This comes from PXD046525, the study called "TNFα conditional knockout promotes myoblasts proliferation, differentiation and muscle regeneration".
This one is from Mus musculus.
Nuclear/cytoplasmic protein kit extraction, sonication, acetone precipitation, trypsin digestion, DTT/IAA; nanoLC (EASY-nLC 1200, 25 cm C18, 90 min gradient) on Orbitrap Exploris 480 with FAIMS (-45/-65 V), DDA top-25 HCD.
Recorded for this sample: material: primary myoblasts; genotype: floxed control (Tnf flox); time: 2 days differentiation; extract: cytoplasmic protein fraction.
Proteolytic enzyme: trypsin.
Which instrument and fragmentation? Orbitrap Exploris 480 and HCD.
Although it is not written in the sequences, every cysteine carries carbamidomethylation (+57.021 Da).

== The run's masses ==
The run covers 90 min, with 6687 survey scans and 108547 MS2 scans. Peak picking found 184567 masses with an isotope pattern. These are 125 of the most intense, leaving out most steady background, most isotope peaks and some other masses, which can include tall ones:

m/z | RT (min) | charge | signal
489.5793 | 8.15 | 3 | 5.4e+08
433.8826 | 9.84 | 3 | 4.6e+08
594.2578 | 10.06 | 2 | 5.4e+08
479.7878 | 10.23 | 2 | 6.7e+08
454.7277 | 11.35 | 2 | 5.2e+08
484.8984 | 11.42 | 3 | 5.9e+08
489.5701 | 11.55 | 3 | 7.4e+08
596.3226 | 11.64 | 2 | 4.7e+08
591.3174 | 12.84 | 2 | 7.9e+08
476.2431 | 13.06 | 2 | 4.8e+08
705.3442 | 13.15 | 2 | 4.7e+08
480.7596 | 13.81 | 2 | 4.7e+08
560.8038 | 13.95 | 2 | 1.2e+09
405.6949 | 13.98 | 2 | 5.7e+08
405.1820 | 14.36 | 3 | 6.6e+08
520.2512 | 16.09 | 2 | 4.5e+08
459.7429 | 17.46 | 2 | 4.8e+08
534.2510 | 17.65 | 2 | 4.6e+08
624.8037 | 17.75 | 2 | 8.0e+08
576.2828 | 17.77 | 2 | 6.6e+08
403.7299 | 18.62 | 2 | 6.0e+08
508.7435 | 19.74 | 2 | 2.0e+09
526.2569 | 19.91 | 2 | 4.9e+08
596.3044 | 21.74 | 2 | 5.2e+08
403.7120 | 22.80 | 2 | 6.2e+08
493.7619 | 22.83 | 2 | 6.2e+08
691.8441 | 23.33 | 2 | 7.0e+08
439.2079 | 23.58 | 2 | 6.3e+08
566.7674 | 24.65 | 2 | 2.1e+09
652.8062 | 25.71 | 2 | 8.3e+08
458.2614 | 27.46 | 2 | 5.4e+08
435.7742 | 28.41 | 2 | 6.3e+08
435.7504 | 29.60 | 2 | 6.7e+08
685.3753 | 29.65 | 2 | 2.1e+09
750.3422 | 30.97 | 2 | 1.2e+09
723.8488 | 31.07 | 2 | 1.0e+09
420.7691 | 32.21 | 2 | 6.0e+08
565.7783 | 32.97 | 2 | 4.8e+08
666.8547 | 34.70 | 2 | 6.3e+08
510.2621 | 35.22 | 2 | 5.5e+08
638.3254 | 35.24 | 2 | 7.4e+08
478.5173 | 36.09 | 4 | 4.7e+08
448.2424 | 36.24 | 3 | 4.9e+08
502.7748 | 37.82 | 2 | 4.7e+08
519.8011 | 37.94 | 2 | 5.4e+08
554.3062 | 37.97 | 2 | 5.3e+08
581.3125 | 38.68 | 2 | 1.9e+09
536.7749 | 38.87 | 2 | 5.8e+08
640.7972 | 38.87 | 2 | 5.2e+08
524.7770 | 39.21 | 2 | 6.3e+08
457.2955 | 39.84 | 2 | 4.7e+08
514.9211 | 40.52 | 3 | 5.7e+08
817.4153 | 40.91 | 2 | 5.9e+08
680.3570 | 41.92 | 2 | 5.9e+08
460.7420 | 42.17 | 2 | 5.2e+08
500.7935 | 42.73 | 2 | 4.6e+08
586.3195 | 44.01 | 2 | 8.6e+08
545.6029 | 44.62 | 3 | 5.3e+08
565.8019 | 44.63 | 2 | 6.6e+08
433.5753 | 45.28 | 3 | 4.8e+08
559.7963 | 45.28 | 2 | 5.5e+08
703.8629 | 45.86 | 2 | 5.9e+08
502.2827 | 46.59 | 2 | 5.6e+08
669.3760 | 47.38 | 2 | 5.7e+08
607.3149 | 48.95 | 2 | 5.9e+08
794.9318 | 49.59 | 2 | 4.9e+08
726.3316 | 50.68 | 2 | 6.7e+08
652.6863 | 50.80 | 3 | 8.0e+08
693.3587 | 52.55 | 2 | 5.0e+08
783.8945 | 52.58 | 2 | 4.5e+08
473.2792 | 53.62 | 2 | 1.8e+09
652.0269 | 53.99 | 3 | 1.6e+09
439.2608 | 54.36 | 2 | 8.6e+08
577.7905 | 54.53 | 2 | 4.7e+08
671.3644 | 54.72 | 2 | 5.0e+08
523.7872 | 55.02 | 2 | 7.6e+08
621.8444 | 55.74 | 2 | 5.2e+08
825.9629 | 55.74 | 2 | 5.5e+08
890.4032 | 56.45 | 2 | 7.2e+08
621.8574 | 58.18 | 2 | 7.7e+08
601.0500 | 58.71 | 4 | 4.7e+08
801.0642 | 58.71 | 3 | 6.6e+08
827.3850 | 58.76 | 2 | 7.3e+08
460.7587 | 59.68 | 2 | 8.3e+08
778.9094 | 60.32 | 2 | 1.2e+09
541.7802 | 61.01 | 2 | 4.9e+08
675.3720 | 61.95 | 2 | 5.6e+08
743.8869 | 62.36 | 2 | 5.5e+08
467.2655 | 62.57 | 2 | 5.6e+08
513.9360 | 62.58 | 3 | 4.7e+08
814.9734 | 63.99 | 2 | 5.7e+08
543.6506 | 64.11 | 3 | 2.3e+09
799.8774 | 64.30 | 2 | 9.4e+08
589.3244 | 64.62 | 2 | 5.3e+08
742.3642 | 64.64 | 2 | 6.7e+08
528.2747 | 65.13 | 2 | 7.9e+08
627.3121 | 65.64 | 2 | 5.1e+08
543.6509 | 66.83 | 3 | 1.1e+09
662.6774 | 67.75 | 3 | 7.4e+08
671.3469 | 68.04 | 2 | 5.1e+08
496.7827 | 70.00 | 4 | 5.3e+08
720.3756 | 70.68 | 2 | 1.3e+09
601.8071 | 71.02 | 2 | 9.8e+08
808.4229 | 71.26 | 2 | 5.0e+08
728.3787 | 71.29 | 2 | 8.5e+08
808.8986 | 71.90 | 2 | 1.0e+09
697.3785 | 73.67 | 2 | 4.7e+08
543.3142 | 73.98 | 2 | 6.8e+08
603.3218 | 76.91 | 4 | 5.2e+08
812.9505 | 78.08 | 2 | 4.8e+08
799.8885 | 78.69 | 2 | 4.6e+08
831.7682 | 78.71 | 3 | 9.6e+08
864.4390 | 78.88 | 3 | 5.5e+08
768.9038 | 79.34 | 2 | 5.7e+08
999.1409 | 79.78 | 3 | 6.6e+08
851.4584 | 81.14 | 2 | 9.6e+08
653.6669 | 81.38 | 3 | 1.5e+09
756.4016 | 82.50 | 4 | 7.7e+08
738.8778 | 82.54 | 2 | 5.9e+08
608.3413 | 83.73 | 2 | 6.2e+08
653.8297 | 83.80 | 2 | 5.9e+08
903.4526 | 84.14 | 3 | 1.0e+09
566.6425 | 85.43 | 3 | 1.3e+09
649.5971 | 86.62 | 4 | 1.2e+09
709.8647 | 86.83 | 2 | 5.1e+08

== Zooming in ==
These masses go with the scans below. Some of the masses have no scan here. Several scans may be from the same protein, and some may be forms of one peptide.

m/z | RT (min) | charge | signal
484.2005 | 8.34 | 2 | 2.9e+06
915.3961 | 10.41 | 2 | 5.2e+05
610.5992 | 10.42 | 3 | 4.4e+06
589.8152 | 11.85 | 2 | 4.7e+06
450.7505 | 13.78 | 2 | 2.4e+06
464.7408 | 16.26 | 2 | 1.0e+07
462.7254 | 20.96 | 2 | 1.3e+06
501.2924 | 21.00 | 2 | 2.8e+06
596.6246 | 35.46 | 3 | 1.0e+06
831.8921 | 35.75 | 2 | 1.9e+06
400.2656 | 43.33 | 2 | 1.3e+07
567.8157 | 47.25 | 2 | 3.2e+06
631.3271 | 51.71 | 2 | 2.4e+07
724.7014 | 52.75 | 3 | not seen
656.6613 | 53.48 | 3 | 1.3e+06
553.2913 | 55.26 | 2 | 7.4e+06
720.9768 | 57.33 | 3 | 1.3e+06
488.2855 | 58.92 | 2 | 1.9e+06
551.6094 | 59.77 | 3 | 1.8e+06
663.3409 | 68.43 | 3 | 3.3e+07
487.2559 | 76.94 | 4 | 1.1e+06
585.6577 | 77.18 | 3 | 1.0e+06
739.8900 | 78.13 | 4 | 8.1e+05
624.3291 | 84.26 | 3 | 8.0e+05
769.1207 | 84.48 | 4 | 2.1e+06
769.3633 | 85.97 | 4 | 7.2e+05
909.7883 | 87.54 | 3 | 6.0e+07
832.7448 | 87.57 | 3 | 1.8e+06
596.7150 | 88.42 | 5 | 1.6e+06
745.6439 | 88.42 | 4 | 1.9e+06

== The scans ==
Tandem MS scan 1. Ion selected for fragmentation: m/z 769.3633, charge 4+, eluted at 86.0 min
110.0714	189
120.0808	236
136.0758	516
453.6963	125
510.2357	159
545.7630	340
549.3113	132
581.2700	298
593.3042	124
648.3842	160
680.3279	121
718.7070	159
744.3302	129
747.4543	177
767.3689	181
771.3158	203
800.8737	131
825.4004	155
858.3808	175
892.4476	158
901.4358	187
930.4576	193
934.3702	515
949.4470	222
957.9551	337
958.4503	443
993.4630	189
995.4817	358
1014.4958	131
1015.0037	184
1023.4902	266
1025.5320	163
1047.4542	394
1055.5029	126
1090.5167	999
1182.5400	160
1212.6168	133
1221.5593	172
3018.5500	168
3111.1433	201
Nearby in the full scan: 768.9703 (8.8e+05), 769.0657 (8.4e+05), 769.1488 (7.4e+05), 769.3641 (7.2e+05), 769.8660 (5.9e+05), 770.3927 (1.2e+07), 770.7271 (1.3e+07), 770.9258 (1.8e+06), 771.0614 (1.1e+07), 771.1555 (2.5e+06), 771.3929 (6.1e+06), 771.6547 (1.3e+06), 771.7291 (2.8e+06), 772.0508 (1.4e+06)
Candidate: AN(deam)DHQGFYLLNSIIEHMPPESVDQYR
Confidence in the match: 0.80
Not ruled out: ANDHQ(deam)GFYLLNSIIEHMPPESVDQYR 0.05; anything else 0.15
The fragments leave the site open.
Source protein: Exportin-2 (Cse1l, Q9ERK4)
Annotation, assuming the first: 581.27 = y4, 767.37 = y6, 993.46 = y8, 1090.52 = y9, 545.76 = y9^2, 1221.56 = y10, 744.33 = y12^2, 800.87 = y13^2, 957.96 = y16^2, 1014.50 = y17^2, 934.37 = b8, 1047.45 = b9, 949.45 = y16-NH3^2, 110.07 = immonium H, 120.08 = immonium F, 136.08 = immonium Y, 958.45 = y16^2+i, 1015.00 = y17^2+i

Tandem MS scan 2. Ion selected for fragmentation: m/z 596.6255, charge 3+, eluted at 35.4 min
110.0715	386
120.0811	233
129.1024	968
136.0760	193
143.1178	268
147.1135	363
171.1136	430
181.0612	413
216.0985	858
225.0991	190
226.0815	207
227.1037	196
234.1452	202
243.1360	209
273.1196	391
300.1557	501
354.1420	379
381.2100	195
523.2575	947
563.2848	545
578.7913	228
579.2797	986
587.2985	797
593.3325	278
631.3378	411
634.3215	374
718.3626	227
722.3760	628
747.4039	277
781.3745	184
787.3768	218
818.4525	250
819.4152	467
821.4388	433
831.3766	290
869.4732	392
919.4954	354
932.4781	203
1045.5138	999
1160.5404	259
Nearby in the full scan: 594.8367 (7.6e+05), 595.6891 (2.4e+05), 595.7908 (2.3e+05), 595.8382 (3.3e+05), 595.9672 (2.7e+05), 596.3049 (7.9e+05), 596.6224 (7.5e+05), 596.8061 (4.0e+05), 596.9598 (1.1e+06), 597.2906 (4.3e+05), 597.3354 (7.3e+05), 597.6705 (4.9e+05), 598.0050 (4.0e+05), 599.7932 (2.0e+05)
Candidate: unknown

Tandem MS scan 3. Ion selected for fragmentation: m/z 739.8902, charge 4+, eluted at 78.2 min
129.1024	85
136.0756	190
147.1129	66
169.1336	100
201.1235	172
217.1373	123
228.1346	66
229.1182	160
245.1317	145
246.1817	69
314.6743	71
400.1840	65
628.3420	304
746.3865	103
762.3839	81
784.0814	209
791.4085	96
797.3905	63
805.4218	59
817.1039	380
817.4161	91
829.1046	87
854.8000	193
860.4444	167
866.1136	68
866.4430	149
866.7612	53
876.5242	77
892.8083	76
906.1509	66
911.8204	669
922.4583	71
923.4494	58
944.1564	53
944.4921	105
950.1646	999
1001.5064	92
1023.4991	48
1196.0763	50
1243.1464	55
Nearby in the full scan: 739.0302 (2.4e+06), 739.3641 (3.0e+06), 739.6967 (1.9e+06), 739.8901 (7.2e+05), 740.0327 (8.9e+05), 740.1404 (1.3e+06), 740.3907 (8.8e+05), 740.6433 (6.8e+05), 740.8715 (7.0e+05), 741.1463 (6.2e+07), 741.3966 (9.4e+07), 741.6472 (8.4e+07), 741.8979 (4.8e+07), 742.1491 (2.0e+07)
Candidate: LMVQAADLLSAIHTSLHHGIQAQN(deam)GTTK
Confidence in the match: 0.45
Not ruled out: anything else 0.55
Source protein: N-alpha-acetyltransferase 35, NatC auxiliary subunit (Naa35, Q6PHQ8), if the peptide is right
Annotation: 147.11 = y1, 797.39 = y15^2, 922.46 = y17^2, 1001.51 = y19^2, 805.42 = y23^3, 1243.15 = y24^2, 829.10 = y24^3, 245.13 = b2, 746.39 = b21^3, 129.10 = y1-H2O, 217.14 = a2

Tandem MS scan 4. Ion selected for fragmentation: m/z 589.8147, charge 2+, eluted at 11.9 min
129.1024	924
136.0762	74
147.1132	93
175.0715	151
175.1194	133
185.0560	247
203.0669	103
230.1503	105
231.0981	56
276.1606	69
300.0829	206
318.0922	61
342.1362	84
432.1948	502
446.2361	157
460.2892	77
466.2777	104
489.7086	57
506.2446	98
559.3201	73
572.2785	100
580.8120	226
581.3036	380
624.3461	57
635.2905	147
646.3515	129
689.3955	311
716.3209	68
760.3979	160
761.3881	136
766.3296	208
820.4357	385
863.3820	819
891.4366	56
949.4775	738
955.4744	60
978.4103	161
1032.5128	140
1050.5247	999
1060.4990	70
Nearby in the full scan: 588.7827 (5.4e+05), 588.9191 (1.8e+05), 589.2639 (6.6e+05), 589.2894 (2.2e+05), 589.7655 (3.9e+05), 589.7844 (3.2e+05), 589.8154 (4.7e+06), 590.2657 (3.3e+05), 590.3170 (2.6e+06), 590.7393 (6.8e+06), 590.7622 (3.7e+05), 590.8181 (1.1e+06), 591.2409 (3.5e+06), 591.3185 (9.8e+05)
Candidate: KTEMTQAITR
Confidence in the match: 0.99
Source protein: Tripartite motif-containing 55 (Trim55, G3X8Y1)
Annotation: 175.12 = y1, 460.29 = y4, 689.40 = y6, 820.44 = y7, 949.48 = y8, 1050.52 = y9, 230.15 = b2, 1032.51 = y9-H2O, 580.81 = parent-H2O^2, 581.30 = parent-NH3^2, 231.10 = TE internal, 432.19 = MTQA internal
Further peaks fit a co-eluting peptide: DSDPMETEEK, charge 2, m/z 590.74; its peaks: 147.11 = y1, 203.07 = b2, 318.09 = b3, 506.24 = y4, 635.29 = y5, 766.33 = y6, 863.38 = y7, 978.41 = y8

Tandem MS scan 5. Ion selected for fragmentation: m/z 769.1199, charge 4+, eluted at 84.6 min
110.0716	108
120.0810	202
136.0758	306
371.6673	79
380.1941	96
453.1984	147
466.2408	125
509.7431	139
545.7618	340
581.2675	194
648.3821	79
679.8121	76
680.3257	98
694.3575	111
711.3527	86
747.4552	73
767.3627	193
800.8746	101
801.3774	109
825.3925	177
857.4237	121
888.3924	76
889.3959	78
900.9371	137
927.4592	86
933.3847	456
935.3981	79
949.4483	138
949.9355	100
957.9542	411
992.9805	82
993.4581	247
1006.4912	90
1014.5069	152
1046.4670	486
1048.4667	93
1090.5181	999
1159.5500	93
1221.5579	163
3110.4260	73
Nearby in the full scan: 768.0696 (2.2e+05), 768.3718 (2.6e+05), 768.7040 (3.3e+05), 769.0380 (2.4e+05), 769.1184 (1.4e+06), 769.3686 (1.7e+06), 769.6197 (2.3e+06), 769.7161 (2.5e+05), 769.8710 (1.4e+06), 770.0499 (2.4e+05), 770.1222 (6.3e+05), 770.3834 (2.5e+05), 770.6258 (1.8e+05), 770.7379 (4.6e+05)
Candidate: ANDHQGFYLLNSIIEHMPPESVDQYR
Confidence in the match: 0.99
Source protein: Exportin-2 (Cse1l, Q9ERK4)
Annotation: 466.24 = y3, 581.27 = y4, 767.36 = y6, 993.46 = y8, 1090.52 = y9, 545.76 = y9^2, 1221.56 = y10, 679.81 = y11^2, 800.87 = y13^2, 857.42 = y14^2, 900.94 = y15^2, 957.95 = y16^2, 1014.51 = y17^2, 933.38 = b8, 1046.47 = b9, 1159.55 = b10, 949.45 = y16-NH3^2, 380.19 = IEH internal, 110.07 = immonium H, 120.08 = immonium F, 136.08 = immonium Y, 801.38 = y13^2+i

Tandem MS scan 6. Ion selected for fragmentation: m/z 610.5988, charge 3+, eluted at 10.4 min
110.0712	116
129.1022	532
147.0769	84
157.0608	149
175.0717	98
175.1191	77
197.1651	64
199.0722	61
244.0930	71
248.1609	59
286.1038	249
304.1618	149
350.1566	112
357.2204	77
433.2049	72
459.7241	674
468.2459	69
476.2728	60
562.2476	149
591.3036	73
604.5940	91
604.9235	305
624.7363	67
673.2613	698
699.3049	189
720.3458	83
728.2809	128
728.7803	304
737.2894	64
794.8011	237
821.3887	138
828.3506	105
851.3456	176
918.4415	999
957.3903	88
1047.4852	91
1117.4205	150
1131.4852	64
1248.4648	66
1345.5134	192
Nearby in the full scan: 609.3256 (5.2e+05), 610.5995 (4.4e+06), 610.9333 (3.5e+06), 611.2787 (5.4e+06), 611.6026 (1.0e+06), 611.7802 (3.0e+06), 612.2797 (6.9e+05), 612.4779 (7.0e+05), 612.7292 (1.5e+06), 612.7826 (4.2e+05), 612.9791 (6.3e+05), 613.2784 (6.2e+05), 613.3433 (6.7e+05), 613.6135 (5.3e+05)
Candidate: KLDQPMCEEHEEER
Confidence in the match: 0.99
Source protein: Tripartite motif-containing 55 (Trim55, G3X8Y1)
Annotation: 175.12 = y1, 304.16 = y2, 433.20 = y3, 562.25 = y4, 699.30 = y5, 350.16 = y5^2, 828.35 = y6, 957.39 = y7, 1117.42 = y8, 1248.46 = y9, 624.74 = y9^2, 1345.51 = y10, 673.26 = y10^2, 737.29 = y11^2, 794.80 = y12^2, 851.35 = y13^2, 1131.49 = b9, 728.28 = y11-H2O^2, 728.78 = y11-NH3^2, 468.25 = b4-NH3, 604.59 = parent-H2O^3, 604.92 = parent-NH3^3, 244.09 = DQ internal, 110.07 = immonium H
Further peaks fit a co-eluting peptide: SSEPTEDVETK, charge 2, m/z 611.28; its peaks: 175.07 = b2, 248.16 = y2, 476.27 = y4, 720.35 = y6, 821.39 = y7, 918.44 = y8, 1047.49 = y9

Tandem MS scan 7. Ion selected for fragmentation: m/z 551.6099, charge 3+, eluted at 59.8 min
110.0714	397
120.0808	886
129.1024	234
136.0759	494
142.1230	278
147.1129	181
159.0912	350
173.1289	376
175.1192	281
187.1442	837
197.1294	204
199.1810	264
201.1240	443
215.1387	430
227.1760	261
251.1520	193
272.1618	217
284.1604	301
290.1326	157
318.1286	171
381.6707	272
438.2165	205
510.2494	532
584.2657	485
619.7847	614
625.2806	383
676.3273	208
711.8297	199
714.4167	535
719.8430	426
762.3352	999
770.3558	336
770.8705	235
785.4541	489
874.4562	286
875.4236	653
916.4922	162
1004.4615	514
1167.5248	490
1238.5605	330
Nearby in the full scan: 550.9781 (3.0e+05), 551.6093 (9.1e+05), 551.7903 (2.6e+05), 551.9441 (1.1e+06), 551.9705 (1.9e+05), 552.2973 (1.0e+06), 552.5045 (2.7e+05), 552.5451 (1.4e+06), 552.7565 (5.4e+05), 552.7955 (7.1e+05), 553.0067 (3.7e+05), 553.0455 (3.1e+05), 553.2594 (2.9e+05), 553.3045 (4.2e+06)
Candidate: ITSLAYEIHDGMFR
Confidence in the match: 0.99
Source protein: Membrane-bound glycerophospholipid O-acyltransferase 2 (Mboat2, Q8R3I2)
Annotation: 175.12 = y1, 510.25 = y4, 625.28 = y5, 762.34 = y6, 381.67 = y6^2, 875.42 = y7, 438.22 = y7^2, 1004.46 = y8, 1167.52 = y9, 584.27 = y9^2, 1238.56 = y10, 619.78 = y10^2, 676.33 = y11^2, 719.84 = y12^2, 215.14 = b2, 197.13 = b2-H2O, 284.16 = b3-H2O, 187.14 = a2, 173.13 = SL-CO internal, 201.12 = SL internal, 251.15 = IH internal, 272.16 = SLA internal, 110.07 = immonium H, 120.08 = immonium F, 136.08 = immonium Y

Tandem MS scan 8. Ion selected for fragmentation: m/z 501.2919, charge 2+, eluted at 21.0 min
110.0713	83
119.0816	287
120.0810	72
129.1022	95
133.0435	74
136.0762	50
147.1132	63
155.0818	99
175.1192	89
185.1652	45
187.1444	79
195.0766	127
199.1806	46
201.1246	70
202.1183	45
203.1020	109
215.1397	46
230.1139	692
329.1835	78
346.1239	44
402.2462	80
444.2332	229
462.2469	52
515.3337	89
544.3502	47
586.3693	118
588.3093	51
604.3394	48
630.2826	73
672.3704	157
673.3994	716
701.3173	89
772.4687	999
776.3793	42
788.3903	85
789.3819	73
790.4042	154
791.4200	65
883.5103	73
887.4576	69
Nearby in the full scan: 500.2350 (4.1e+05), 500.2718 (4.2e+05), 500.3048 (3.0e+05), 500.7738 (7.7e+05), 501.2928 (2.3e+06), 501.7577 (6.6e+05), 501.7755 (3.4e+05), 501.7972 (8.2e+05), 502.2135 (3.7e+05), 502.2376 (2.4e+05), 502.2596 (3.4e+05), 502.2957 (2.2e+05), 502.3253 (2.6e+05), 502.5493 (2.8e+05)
Candidate: TQVSAIVQR
Confidence in the match: 0.99
Source protein: Tripartite motif-containing protein 16 (Trim16, Q99PP9)
Annotation: 175.12 = y1, 402.25 = y3, 515.33 = y4, 586.37 = y5, 673.40 = y6, 772.47 = y7, 230.11 = b2, 329.18 = b3, 202.12 = a2

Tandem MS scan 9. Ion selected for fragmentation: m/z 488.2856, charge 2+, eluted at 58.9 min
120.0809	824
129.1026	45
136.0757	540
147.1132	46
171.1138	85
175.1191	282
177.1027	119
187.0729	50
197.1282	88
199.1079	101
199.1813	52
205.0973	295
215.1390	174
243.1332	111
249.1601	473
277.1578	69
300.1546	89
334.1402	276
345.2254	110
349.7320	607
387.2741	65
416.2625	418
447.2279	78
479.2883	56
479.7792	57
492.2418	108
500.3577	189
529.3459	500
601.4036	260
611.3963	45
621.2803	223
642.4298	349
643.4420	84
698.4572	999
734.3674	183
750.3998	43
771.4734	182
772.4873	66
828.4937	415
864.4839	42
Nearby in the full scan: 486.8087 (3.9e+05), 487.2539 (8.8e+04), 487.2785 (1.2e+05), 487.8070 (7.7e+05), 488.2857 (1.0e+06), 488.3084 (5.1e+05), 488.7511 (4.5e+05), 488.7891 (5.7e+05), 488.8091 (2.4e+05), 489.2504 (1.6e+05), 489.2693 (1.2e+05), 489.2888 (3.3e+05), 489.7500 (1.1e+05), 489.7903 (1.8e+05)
Candidate: FGELLAAVR
Confidence in the match: 0.99
Source protein: Tripartite motif-containing protein 16 (Trim16, Q99PP9)
Annotation: 175.12 = y1, 345.23 = y3, 416.26 = y4, 529.35 = y5, 642.43 = y6, 771.47 = y7, 828.49 = y8, 205.10 = b2, 334.14 = b3, 447.23 = b4, 177.10 = a2, 171.11 = AV internal, 187.07 = GE internal, 215.14 = EL-CO internal, 243.13 = EL internal, 300.15 = GEL internal, 120.08 = immonium F
Further peaks fit a co-eluting peptide: LYPTLVIR, charge 2, m/z 487.81; its peaks: 387.27 = y3, 500.36 = y4, 601.40 = y5, 698.46 = y6

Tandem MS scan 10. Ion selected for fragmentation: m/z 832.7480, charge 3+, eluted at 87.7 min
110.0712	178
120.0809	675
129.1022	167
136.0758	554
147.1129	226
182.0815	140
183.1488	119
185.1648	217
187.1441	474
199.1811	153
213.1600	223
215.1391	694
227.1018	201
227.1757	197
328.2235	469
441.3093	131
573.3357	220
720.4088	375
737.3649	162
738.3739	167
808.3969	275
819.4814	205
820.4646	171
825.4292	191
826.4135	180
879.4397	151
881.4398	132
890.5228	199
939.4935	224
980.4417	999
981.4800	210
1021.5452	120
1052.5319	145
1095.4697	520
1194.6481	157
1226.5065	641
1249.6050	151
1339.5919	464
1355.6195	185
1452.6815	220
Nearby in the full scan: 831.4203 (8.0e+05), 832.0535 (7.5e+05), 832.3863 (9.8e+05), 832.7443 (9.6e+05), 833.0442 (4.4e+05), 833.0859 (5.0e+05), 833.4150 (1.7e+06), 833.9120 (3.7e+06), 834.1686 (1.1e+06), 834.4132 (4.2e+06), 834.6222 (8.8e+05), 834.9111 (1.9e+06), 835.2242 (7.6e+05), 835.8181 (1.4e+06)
Candidate: LVESGIQFMDEPEMAVFLQNAK
Confidence in the match: 0.90
Source protein: Tripartite motif-containing 55 (Trim55, G3X8Y1)
Annotation: 147.11 = y1, 573.34 = y5, 720.41 = y6, 819.48 = y7, 890.52 = y8, 1021.55 = y9, 213.16 = b2, 129.10 = y1-H2O, 737.36 = y13-H2O^2, 185.16 = a2, 120.08 = immonium F

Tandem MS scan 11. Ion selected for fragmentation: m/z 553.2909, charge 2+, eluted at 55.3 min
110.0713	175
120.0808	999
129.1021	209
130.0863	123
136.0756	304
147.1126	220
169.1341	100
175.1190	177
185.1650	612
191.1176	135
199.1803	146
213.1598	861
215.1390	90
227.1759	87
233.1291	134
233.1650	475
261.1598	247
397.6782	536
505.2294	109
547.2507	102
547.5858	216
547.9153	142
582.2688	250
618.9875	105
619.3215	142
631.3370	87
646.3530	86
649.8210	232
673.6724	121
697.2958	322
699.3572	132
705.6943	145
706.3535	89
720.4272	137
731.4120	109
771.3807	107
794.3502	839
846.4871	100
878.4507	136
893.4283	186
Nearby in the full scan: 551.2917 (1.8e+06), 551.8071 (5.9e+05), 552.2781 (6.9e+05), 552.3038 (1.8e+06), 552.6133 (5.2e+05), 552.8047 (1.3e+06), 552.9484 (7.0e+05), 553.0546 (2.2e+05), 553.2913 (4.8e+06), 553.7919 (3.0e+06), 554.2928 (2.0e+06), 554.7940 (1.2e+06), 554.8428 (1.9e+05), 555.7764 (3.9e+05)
Candidate: VIVPN(deam)MEFR
Confidence in the match: 0.99
Source protein: Exportin-2 (Cse1l, Q9ERK4)
Annotation: 175.12 = y1, 582.27 = y4, 697.30 = y5, 794.35 = y6, 397.68 = y6^2, 213.16 = b2, 185.17 = a2, 120.08 = immonium F

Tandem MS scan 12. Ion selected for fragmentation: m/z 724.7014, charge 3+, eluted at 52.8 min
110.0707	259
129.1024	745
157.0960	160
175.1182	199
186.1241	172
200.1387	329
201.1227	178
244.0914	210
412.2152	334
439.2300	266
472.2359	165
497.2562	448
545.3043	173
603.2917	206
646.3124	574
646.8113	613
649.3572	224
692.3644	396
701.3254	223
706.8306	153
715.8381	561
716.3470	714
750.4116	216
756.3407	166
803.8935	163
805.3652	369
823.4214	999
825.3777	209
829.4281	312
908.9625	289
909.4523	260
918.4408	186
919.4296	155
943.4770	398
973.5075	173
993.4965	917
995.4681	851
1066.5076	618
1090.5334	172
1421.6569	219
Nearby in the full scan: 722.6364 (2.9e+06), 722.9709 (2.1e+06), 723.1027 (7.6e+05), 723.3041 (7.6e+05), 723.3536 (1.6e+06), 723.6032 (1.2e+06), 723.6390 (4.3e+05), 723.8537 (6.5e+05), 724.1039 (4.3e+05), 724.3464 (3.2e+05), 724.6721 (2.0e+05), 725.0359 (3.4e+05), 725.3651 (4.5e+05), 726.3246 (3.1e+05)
Candidate: SLHTPLTQDIAGDPSYEISK
Confidence in the match: 0.90
Source protein: Protocadherin 7 (Pcdh7, A0A0A6YY83)
Annotation: 823.42 = y7, 412.22 = y7^2, 995.47 = y9, 1066.51 = y10, 201.12 = b2, 439.23 = b4, 649.36 = b6, 750.41 = b7, 993.50 = b9, 497.26 = b9^2, 129.10 = y1-H2O, 908.96 = y17-H2O^2, 909.45 = y17-NH3^2, 244.09 = QD internal, 110.07 = immonium H

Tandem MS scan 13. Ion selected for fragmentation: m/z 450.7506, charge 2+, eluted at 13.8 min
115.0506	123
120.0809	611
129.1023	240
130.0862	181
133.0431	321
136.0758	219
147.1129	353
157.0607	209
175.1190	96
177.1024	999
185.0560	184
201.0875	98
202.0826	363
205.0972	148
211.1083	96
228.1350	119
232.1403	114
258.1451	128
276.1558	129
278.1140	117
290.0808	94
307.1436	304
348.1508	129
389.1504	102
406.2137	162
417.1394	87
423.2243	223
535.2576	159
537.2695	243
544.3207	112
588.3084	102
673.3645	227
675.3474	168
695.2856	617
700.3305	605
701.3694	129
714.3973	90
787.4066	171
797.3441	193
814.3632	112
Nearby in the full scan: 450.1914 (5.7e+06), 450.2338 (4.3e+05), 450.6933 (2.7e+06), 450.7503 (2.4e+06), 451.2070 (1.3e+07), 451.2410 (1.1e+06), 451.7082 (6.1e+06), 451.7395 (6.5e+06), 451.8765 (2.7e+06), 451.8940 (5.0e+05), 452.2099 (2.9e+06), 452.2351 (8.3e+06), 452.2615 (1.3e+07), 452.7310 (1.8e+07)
Candidate: LNENAIAR
Confidence in the match: 0.90
Source protein: Tripartite motif-containing protein 16 (Trim16, Q99PP9)
Annotation: 175.12 = y1, 544.32 = y5, 673.36 = y6, 787.41 = y7, 228.14 = b2, 211.11 = b2-NH3

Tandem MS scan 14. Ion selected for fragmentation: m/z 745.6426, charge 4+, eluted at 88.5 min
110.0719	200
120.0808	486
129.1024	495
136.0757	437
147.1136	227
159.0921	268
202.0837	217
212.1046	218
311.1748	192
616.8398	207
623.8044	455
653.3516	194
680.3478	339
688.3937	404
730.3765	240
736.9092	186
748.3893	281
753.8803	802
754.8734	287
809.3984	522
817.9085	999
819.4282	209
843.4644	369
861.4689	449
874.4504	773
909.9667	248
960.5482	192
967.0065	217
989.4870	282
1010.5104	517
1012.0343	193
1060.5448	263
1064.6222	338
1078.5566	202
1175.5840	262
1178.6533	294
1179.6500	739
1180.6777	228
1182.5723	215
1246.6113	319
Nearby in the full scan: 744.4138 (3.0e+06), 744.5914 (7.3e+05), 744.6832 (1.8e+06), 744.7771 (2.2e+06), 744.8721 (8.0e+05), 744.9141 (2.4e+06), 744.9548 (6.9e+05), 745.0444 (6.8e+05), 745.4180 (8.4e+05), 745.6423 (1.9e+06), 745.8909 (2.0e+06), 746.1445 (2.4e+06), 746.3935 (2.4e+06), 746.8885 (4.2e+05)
Candidate: EVKYDLLVSNAIQFLASVCERPHYK
Confidence in the match: 0.99
Source protein: Exportin-2 (Cse1l, Q9ERK4)
Annotation: 147.11 = y1, 1175.58 = y9, 1246.61 = y10, 623.80 = y10^2, 680.35 = y11^2, 753.88 = y12^2, 817.91 = y13^2, 874.45 = y14^2, 909.97 = y15^2, 967.01 = y16^2, 1010.51 = y17^2, 748.39 = b6, 861.47 = b7, 960.55 = b8, 616.84 = b11^2, 129.10 = y1-H2O, 809.40 = y13-NH3^2, 730.38 = b6-H2O, 843.46 = b7-H2O, 202.08 = SN internal, 110.07 = immonium H, 120.08 = immonium F, 136.08 = immonium Y

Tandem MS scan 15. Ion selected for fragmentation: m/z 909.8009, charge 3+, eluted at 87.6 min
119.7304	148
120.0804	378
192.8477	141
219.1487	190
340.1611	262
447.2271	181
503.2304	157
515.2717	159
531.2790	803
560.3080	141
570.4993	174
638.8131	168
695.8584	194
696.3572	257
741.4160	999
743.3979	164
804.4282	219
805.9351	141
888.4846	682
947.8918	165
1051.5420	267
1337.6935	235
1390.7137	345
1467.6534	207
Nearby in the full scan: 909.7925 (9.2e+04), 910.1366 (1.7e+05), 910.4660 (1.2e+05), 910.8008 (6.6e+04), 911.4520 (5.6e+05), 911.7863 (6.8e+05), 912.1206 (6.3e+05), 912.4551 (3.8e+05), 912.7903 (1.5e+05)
Candidate: LEGFLLGYGSNVSPNQYFPLPTEGK
Confidence in the match: 0.90
Source protein: ABI family member 3 binding protein (Abi3bp, A0A338P6S8)
Annotation: 531.28 = y5, 741.42 = y7, 888.48 = y8, 1051.54 = y9, 1390.71 = y12, 695.86 = y12^2, 447.23 = b4, 560.31 = b5, 1337.69 = b13, 638.81 = y11-NH3^2, 340.16 = PNQ internal, 503.23 = PNQY internal, 120.08 = immonium F, 696.36 = y12^2+i

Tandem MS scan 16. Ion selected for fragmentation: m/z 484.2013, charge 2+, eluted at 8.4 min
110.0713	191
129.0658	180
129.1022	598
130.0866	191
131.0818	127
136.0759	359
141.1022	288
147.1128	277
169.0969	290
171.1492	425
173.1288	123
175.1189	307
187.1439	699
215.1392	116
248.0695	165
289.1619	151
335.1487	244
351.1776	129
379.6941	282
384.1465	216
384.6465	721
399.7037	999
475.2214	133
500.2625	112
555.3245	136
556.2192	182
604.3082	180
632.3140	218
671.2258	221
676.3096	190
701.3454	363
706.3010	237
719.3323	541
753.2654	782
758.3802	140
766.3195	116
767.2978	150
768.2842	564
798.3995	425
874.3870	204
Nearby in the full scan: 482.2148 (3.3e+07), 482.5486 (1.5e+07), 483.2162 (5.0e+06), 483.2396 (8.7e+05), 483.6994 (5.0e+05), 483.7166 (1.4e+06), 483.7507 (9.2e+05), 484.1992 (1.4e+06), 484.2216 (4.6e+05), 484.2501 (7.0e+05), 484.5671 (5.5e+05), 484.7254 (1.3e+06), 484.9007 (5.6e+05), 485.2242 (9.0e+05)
Candidate: TIEECCR
Confidence in the match: 0.90
Source protein: Tripartite motif-containing 55 (Trim55, G3X8Y1)
Annotation: 175.12 = y1, 335.15 = y2, 753.27 = y5, 215.14 = b2, 187.14 = a2

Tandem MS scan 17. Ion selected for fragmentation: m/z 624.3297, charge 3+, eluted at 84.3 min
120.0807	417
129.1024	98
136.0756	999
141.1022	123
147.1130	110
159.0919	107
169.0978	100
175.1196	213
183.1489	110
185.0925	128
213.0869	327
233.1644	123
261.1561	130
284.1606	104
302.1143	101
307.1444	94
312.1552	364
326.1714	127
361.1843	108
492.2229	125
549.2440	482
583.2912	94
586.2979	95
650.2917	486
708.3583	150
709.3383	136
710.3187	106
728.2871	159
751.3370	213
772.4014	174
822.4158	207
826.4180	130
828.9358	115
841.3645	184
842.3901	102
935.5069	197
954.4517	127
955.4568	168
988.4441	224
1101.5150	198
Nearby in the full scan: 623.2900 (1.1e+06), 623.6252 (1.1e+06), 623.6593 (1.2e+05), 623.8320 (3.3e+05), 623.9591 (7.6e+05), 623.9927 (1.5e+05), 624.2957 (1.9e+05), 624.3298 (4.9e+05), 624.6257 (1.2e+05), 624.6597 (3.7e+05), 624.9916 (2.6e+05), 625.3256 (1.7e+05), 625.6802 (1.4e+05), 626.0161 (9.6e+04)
Candidate: LAAISNTVLFLEEYCK
Confidence in the match: 0.90
Source protein: Tripartite motif-containing protein 16 (Trim16, Q99PP9)
Annotation: 147.11 = y1, 307.14 = y2, 728.29 = y5, 841.36 = y6, 988.44 = y7, 1101.52 = y8, 708.36 = y11^2, 129.10 = y1-H2O, 120.08 = immonium F, 136.08 = immonium Y

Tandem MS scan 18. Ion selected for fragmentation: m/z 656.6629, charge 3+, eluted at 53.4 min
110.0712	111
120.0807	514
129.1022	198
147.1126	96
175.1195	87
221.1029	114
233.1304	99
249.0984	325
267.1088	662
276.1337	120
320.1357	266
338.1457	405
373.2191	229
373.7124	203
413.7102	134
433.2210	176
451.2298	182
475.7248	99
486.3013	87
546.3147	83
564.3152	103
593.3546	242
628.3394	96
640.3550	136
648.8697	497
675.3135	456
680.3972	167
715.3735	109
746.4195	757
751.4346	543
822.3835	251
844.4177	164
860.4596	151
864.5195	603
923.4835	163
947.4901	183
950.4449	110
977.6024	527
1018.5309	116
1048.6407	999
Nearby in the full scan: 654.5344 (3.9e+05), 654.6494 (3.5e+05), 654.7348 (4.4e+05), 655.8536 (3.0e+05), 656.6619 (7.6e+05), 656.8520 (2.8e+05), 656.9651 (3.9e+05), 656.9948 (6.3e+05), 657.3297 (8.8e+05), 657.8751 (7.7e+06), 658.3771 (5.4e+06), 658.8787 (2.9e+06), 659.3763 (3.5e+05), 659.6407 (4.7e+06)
Candidate: KCASDIFQASNPYLPTR
Confidence in the match: 0.99
Source protein: Tripartite motif-containing 55 (Trim55, G3X8Y1)
Annotation: 175.12 = y1, 373.22 = y3, 486.30 = y4, 746.42 = y6, 373.71 = y6^2, 860.46 = y7, 947.49 = y8, 1018.53 = y9, 675.31 = b6, 822.38 = b7, 950.44 = b8, 475.72 = b8^2, 120.08 = immonium F

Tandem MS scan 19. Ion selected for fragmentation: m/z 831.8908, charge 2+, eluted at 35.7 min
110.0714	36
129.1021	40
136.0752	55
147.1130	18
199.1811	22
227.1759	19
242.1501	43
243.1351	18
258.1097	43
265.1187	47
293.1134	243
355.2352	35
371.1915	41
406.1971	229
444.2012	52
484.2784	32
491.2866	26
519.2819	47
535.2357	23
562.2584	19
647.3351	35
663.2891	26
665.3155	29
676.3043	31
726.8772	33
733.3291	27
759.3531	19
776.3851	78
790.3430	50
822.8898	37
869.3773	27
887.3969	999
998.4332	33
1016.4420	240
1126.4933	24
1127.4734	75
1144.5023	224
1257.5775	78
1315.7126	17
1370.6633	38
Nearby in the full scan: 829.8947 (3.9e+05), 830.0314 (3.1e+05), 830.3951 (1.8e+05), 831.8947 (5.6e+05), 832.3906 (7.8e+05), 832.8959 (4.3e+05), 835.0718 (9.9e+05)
Candidate: YELLQEPGGGGGSGEGR
Confidence in the match: 0.99
Source protein: Protocadherin 7 (Pcdh7, A0A0A6YY83)
Annotation: 562.26 = y6, 676.30 = y8, 733.33 = y9, 790.34 = y10, 887.40 = y11, 444.20 = y11^2, 1016.44 = y12, 1144.50 = y13, 1257.58 = y14, 1370.66 = y15, 293.11 = b2, 406.20 = b3, 519.28 = b4, 647.34 = b5, 776.39 = b6, 869.38 = y11-H2O, 998.43 = y12-H2O, 1126.49 = y13-H2O, 1127.47 = y13-NH3, 759.35 = b6-NH3, 265.12 = a2, 491.29 = a4, 822.89 = parent-H2O^2, 199.18 = LL-CO internal, 227.18 = LL internal, 242.15 = LQ internal, 243.14 = EL internal, 258.11 = QE internal, 355.24 = LLQ internal, 371.19 = LQE internal, 484.28 = ELLQ internal, 136.08 = immonium Y

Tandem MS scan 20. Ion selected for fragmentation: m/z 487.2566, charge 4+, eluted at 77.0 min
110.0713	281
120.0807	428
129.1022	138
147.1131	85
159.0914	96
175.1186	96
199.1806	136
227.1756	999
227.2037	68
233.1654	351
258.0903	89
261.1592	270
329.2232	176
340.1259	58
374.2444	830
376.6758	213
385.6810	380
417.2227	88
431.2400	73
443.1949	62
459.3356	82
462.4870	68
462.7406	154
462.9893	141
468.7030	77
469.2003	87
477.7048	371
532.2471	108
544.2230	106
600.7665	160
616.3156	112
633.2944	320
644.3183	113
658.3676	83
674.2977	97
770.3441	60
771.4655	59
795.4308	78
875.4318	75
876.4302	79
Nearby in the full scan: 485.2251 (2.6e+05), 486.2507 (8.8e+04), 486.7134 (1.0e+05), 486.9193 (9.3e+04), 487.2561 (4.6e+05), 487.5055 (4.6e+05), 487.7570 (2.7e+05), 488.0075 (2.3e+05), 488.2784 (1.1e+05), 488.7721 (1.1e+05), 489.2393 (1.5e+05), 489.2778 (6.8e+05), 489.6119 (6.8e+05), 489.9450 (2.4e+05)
Candidate: VPCFLKDWELQVHFK
Confidence in the match: 0.99
Source protein: VIP36-like protein (Lman2l, P59481)
Annotation: 147.11 = y1, 431.24 = y3, 658.37 = y5, 795.43 = y12^2, 616.32 = y14^3, 462.49 = y14^4, 129.10 = y1-H2O, 110.07 = immonium H, 120.08 = immonium F, 159.09 = immonium W

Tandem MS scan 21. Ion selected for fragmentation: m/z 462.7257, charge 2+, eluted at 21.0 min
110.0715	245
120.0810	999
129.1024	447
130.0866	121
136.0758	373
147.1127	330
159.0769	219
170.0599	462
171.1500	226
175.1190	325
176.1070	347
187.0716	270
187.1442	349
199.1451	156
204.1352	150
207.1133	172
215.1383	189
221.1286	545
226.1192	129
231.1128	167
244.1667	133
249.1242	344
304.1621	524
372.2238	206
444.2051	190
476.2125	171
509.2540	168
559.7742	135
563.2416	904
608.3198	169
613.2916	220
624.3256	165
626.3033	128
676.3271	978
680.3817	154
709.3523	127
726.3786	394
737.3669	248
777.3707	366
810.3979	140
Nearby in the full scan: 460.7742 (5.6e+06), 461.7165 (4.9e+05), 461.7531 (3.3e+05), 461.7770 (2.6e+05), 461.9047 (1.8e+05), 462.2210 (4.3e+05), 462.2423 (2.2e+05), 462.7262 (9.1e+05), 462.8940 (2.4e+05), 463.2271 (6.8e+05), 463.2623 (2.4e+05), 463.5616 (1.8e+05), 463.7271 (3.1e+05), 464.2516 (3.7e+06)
Candidate: FTISGDER
Confidence in the match: 0.99
Source protein: N-acylethanolamine-hydrolyzing acid amidase (Naaa, Q9D7V9)
Annotation: 175.12 = y1, 304.16 = y2, 476.21 = y4, 563.24 = y5, 676.33 = y6, 777.37 = y7, 249.12 = b2, 231.11 = b2-H2O, 221.13 = a2, 187.14 = TI-CO internal, 215.14 = TI internal, 120.08 = immonium F

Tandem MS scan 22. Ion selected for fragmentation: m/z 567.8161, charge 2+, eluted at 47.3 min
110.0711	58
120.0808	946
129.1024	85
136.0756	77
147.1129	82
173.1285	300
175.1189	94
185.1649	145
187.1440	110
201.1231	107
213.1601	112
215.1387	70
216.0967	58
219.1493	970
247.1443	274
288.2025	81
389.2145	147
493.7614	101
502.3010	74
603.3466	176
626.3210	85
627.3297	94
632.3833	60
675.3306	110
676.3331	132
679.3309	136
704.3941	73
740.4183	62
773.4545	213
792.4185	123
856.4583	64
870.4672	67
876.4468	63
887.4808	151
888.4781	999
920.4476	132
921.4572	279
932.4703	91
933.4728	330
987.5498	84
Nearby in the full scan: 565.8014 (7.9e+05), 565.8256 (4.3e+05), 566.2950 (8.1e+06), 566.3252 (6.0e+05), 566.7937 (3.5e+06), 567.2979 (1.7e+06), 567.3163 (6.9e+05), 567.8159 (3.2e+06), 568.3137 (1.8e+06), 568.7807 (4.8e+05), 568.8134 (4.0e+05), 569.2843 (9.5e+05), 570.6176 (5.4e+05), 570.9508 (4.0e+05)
Candidate: no confident match

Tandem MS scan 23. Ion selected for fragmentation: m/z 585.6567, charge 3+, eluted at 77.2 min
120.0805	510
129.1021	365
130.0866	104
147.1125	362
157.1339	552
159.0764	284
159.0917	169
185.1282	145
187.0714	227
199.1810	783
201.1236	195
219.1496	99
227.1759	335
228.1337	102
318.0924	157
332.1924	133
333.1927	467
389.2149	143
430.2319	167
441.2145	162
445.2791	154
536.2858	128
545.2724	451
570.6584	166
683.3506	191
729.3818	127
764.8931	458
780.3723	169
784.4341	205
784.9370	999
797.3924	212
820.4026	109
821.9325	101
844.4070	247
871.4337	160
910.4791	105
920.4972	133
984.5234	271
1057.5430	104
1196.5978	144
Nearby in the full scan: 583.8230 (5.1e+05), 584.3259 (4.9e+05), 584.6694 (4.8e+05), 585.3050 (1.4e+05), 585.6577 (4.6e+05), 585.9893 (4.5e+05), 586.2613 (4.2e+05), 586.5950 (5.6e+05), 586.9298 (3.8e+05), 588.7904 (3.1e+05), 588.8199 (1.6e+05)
Candidate: LLAAEVTHYVIPDWK
Confidence in the match: 0.99
Source protein: DIS3-like exonuclease 1 (Dis3l, Q8C0S1)
Annotation: 147.11 = y1, 333.19 = y2, 545.27 = y4, 920.50 = y7, 1057.54 = y8, 729.38 = y12^2, 764.89 = y13^2, 227.18 = b2, 129.10 = y1-H2O, 130.09 = y1-NH3, 199.18 = a2, 159.09 = immonium W
Further peaks fit a co-eluting peptide: DASDDLDDLNFFNQK, charge 3, m/z 586.26; its peaks: 187.07 = b2, 389.21 = y3, 536.29 = y4, 683.35 = y5, 797.39 = y6, 910.48 = y7

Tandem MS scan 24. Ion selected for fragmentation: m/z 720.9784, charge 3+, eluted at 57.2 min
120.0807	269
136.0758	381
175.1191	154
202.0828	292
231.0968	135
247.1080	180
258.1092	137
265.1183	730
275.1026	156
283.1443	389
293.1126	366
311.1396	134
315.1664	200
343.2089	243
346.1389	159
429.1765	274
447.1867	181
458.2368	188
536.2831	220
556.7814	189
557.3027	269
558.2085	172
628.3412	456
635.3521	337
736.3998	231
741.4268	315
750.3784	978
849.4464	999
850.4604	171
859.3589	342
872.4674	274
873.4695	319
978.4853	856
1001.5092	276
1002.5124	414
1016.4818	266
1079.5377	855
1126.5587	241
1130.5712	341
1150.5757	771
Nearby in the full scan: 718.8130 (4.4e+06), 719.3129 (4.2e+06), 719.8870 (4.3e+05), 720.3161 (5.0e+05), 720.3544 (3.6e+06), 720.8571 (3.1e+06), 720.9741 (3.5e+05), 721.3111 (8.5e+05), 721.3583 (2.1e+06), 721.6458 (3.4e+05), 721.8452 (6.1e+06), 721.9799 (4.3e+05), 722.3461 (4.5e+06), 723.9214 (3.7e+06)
Candidate: unassigned
Seems to contain ions of: FYQEMLAVDAPR, charge 2, m/z 720.36; its peaks: 175.12 = y1, 311.14 = b2, 343.21 = y3, 458.24 = y4, 557.30 = y5, 628.34 = y6, 741.43 = y7, 872.47 = y8, 1001.51 = y9

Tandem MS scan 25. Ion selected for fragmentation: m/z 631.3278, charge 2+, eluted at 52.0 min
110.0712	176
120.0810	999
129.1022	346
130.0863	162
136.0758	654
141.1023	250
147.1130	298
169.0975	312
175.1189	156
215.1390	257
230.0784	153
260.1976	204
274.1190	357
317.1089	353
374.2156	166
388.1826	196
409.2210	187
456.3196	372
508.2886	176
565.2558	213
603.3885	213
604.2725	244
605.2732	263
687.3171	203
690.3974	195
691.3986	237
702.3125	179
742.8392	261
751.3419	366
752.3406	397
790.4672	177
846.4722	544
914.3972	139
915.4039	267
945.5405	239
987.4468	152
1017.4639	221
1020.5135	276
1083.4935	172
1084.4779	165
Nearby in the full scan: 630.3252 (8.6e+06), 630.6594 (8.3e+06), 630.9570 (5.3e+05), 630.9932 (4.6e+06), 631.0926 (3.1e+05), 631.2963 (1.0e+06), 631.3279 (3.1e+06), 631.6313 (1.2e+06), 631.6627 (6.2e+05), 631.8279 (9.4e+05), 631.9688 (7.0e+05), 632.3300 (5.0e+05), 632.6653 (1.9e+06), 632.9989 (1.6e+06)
Candidate: SN(deam)NVNEFPVLK
Confidence in the match: 0.85
Not ruled out: SNN(deam)VNEFPVLK 0.15
The fragments leave the site open.
Source protein: Exportin-2 (Cse1l, Q9ERK4)
Annotation, assuming the first: 147.11 = y1, 260.20 = y2, 456.32 = y4, 603.39 = y5, 846.47 = y7, 945.54 = y8, 317.11 = b3, 129.10 = y1-H2O, 130.09 = y1-NH3, 120.08 = immonium F

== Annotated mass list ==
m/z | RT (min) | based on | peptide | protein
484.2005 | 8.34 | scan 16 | TIEECCR | Trim55
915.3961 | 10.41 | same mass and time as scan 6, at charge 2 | KLDQPMCEEHEEER | Trim55
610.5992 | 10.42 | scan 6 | KLDQPMCEEHEEER | Trim55
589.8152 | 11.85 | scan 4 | KTEMTQAITR | Trim55
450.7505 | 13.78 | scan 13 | LNENAIAR | Trim16
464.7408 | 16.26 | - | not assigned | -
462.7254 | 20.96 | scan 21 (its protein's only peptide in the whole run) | FTISGDER | Naaa (rests on one peptide)
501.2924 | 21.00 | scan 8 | TQVSAIVQR | Trim16
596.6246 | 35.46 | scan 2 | not assigned | -
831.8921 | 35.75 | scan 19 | YELLQEPGGGGGSGEGR | Pcdh7
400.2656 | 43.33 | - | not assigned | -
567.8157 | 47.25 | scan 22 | not assigned | -
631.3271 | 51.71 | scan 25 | SN(deam)NVNEFPVLK (site uncertain) | Cse1l
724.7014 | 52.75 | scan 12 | SLHTPLTQDIAGDPSYEISK | Pcdh7
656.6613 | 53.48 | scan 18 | KCASDIFQASNPYLPTR | Trim55
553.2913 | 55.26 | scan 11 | VIVPN(deam)MEFR | Cse1l
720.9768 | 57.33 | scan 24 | not assigned | -
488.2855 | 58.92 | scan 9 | FGELLAAVR | Trim16
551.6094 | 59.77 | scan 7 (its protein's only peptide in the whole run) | ITSLAYEIHDGMFR | Mboat2 (rests on one peptide)
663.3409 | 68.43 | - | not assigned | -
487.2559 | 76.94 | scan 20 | VPCFLKDWELQVHFK | Lman2l
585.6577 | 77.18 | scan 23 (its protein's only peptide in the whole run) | LLAAEVTHYVIPDWK | Dis3l (rests on one peptide)
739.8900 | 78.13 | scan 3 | LMVQAADLLSAIHTSLHHGIQAQN(deam)GTTK (only a guess) | Naa35, if the peptide is right
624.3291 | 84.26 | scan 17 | LAAISNTVLFLEEYCK | Trim16
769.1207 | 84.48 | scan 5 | ANDHQGFYLLNSIIEHMPPESVDQYR | Cse1l
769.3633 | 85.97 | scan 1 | AN(deam)DHQGFYLLNSIIEHMPPESVDQYR (site uncertain) | Cse1l
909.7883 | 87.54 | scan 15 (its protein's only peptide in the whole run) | LEGFLLGYGSNVSPNQYFPLPTEGK | Abi3bp (rests on one peptide)
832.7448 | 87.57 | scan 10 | LVESGIQFMDEPEMAVFLQNAK | Trim55
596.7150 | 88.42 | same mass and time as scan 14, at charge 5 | EVKYDLLVSNAIQFLASVCERPHYK | Cse1l
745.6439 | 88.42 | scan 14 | EVKYDLLVSNAIQFLASVCERPHYK | Cse1l

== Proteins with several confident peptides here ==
- Scans 1, 5, 11, 14 and 25: 4 peptides of Exportin-2 (Cse1l, Q9ERK4). These scans cover residues 307-331, 347-355, 471-481 and 742-767 of its 971 residues.
- Scans 4, 6, 10, 16 and 18: 5 peptides of Tripartite motif-containing 55 (Trim55, G3X8Y1). These scans cover residues 49-65, 118-131, 199-205, 226-235 and 261-282 of its 545 residues.
- Scans 8, 9, 13 and 17: 4 peptides of Tripartite motif-containing protein 16 (Trim16, Q99PP9). These scans cover residues 181-188, 211-219, 264-279 and 337-345 of its 556 residues.
- Scans 12 and 19: 2 peptides of Protocadherin 7 (Pcdh7, A0A0A6YY83). These scans cover residues 180-196 and 856-875 of its 1255 residues.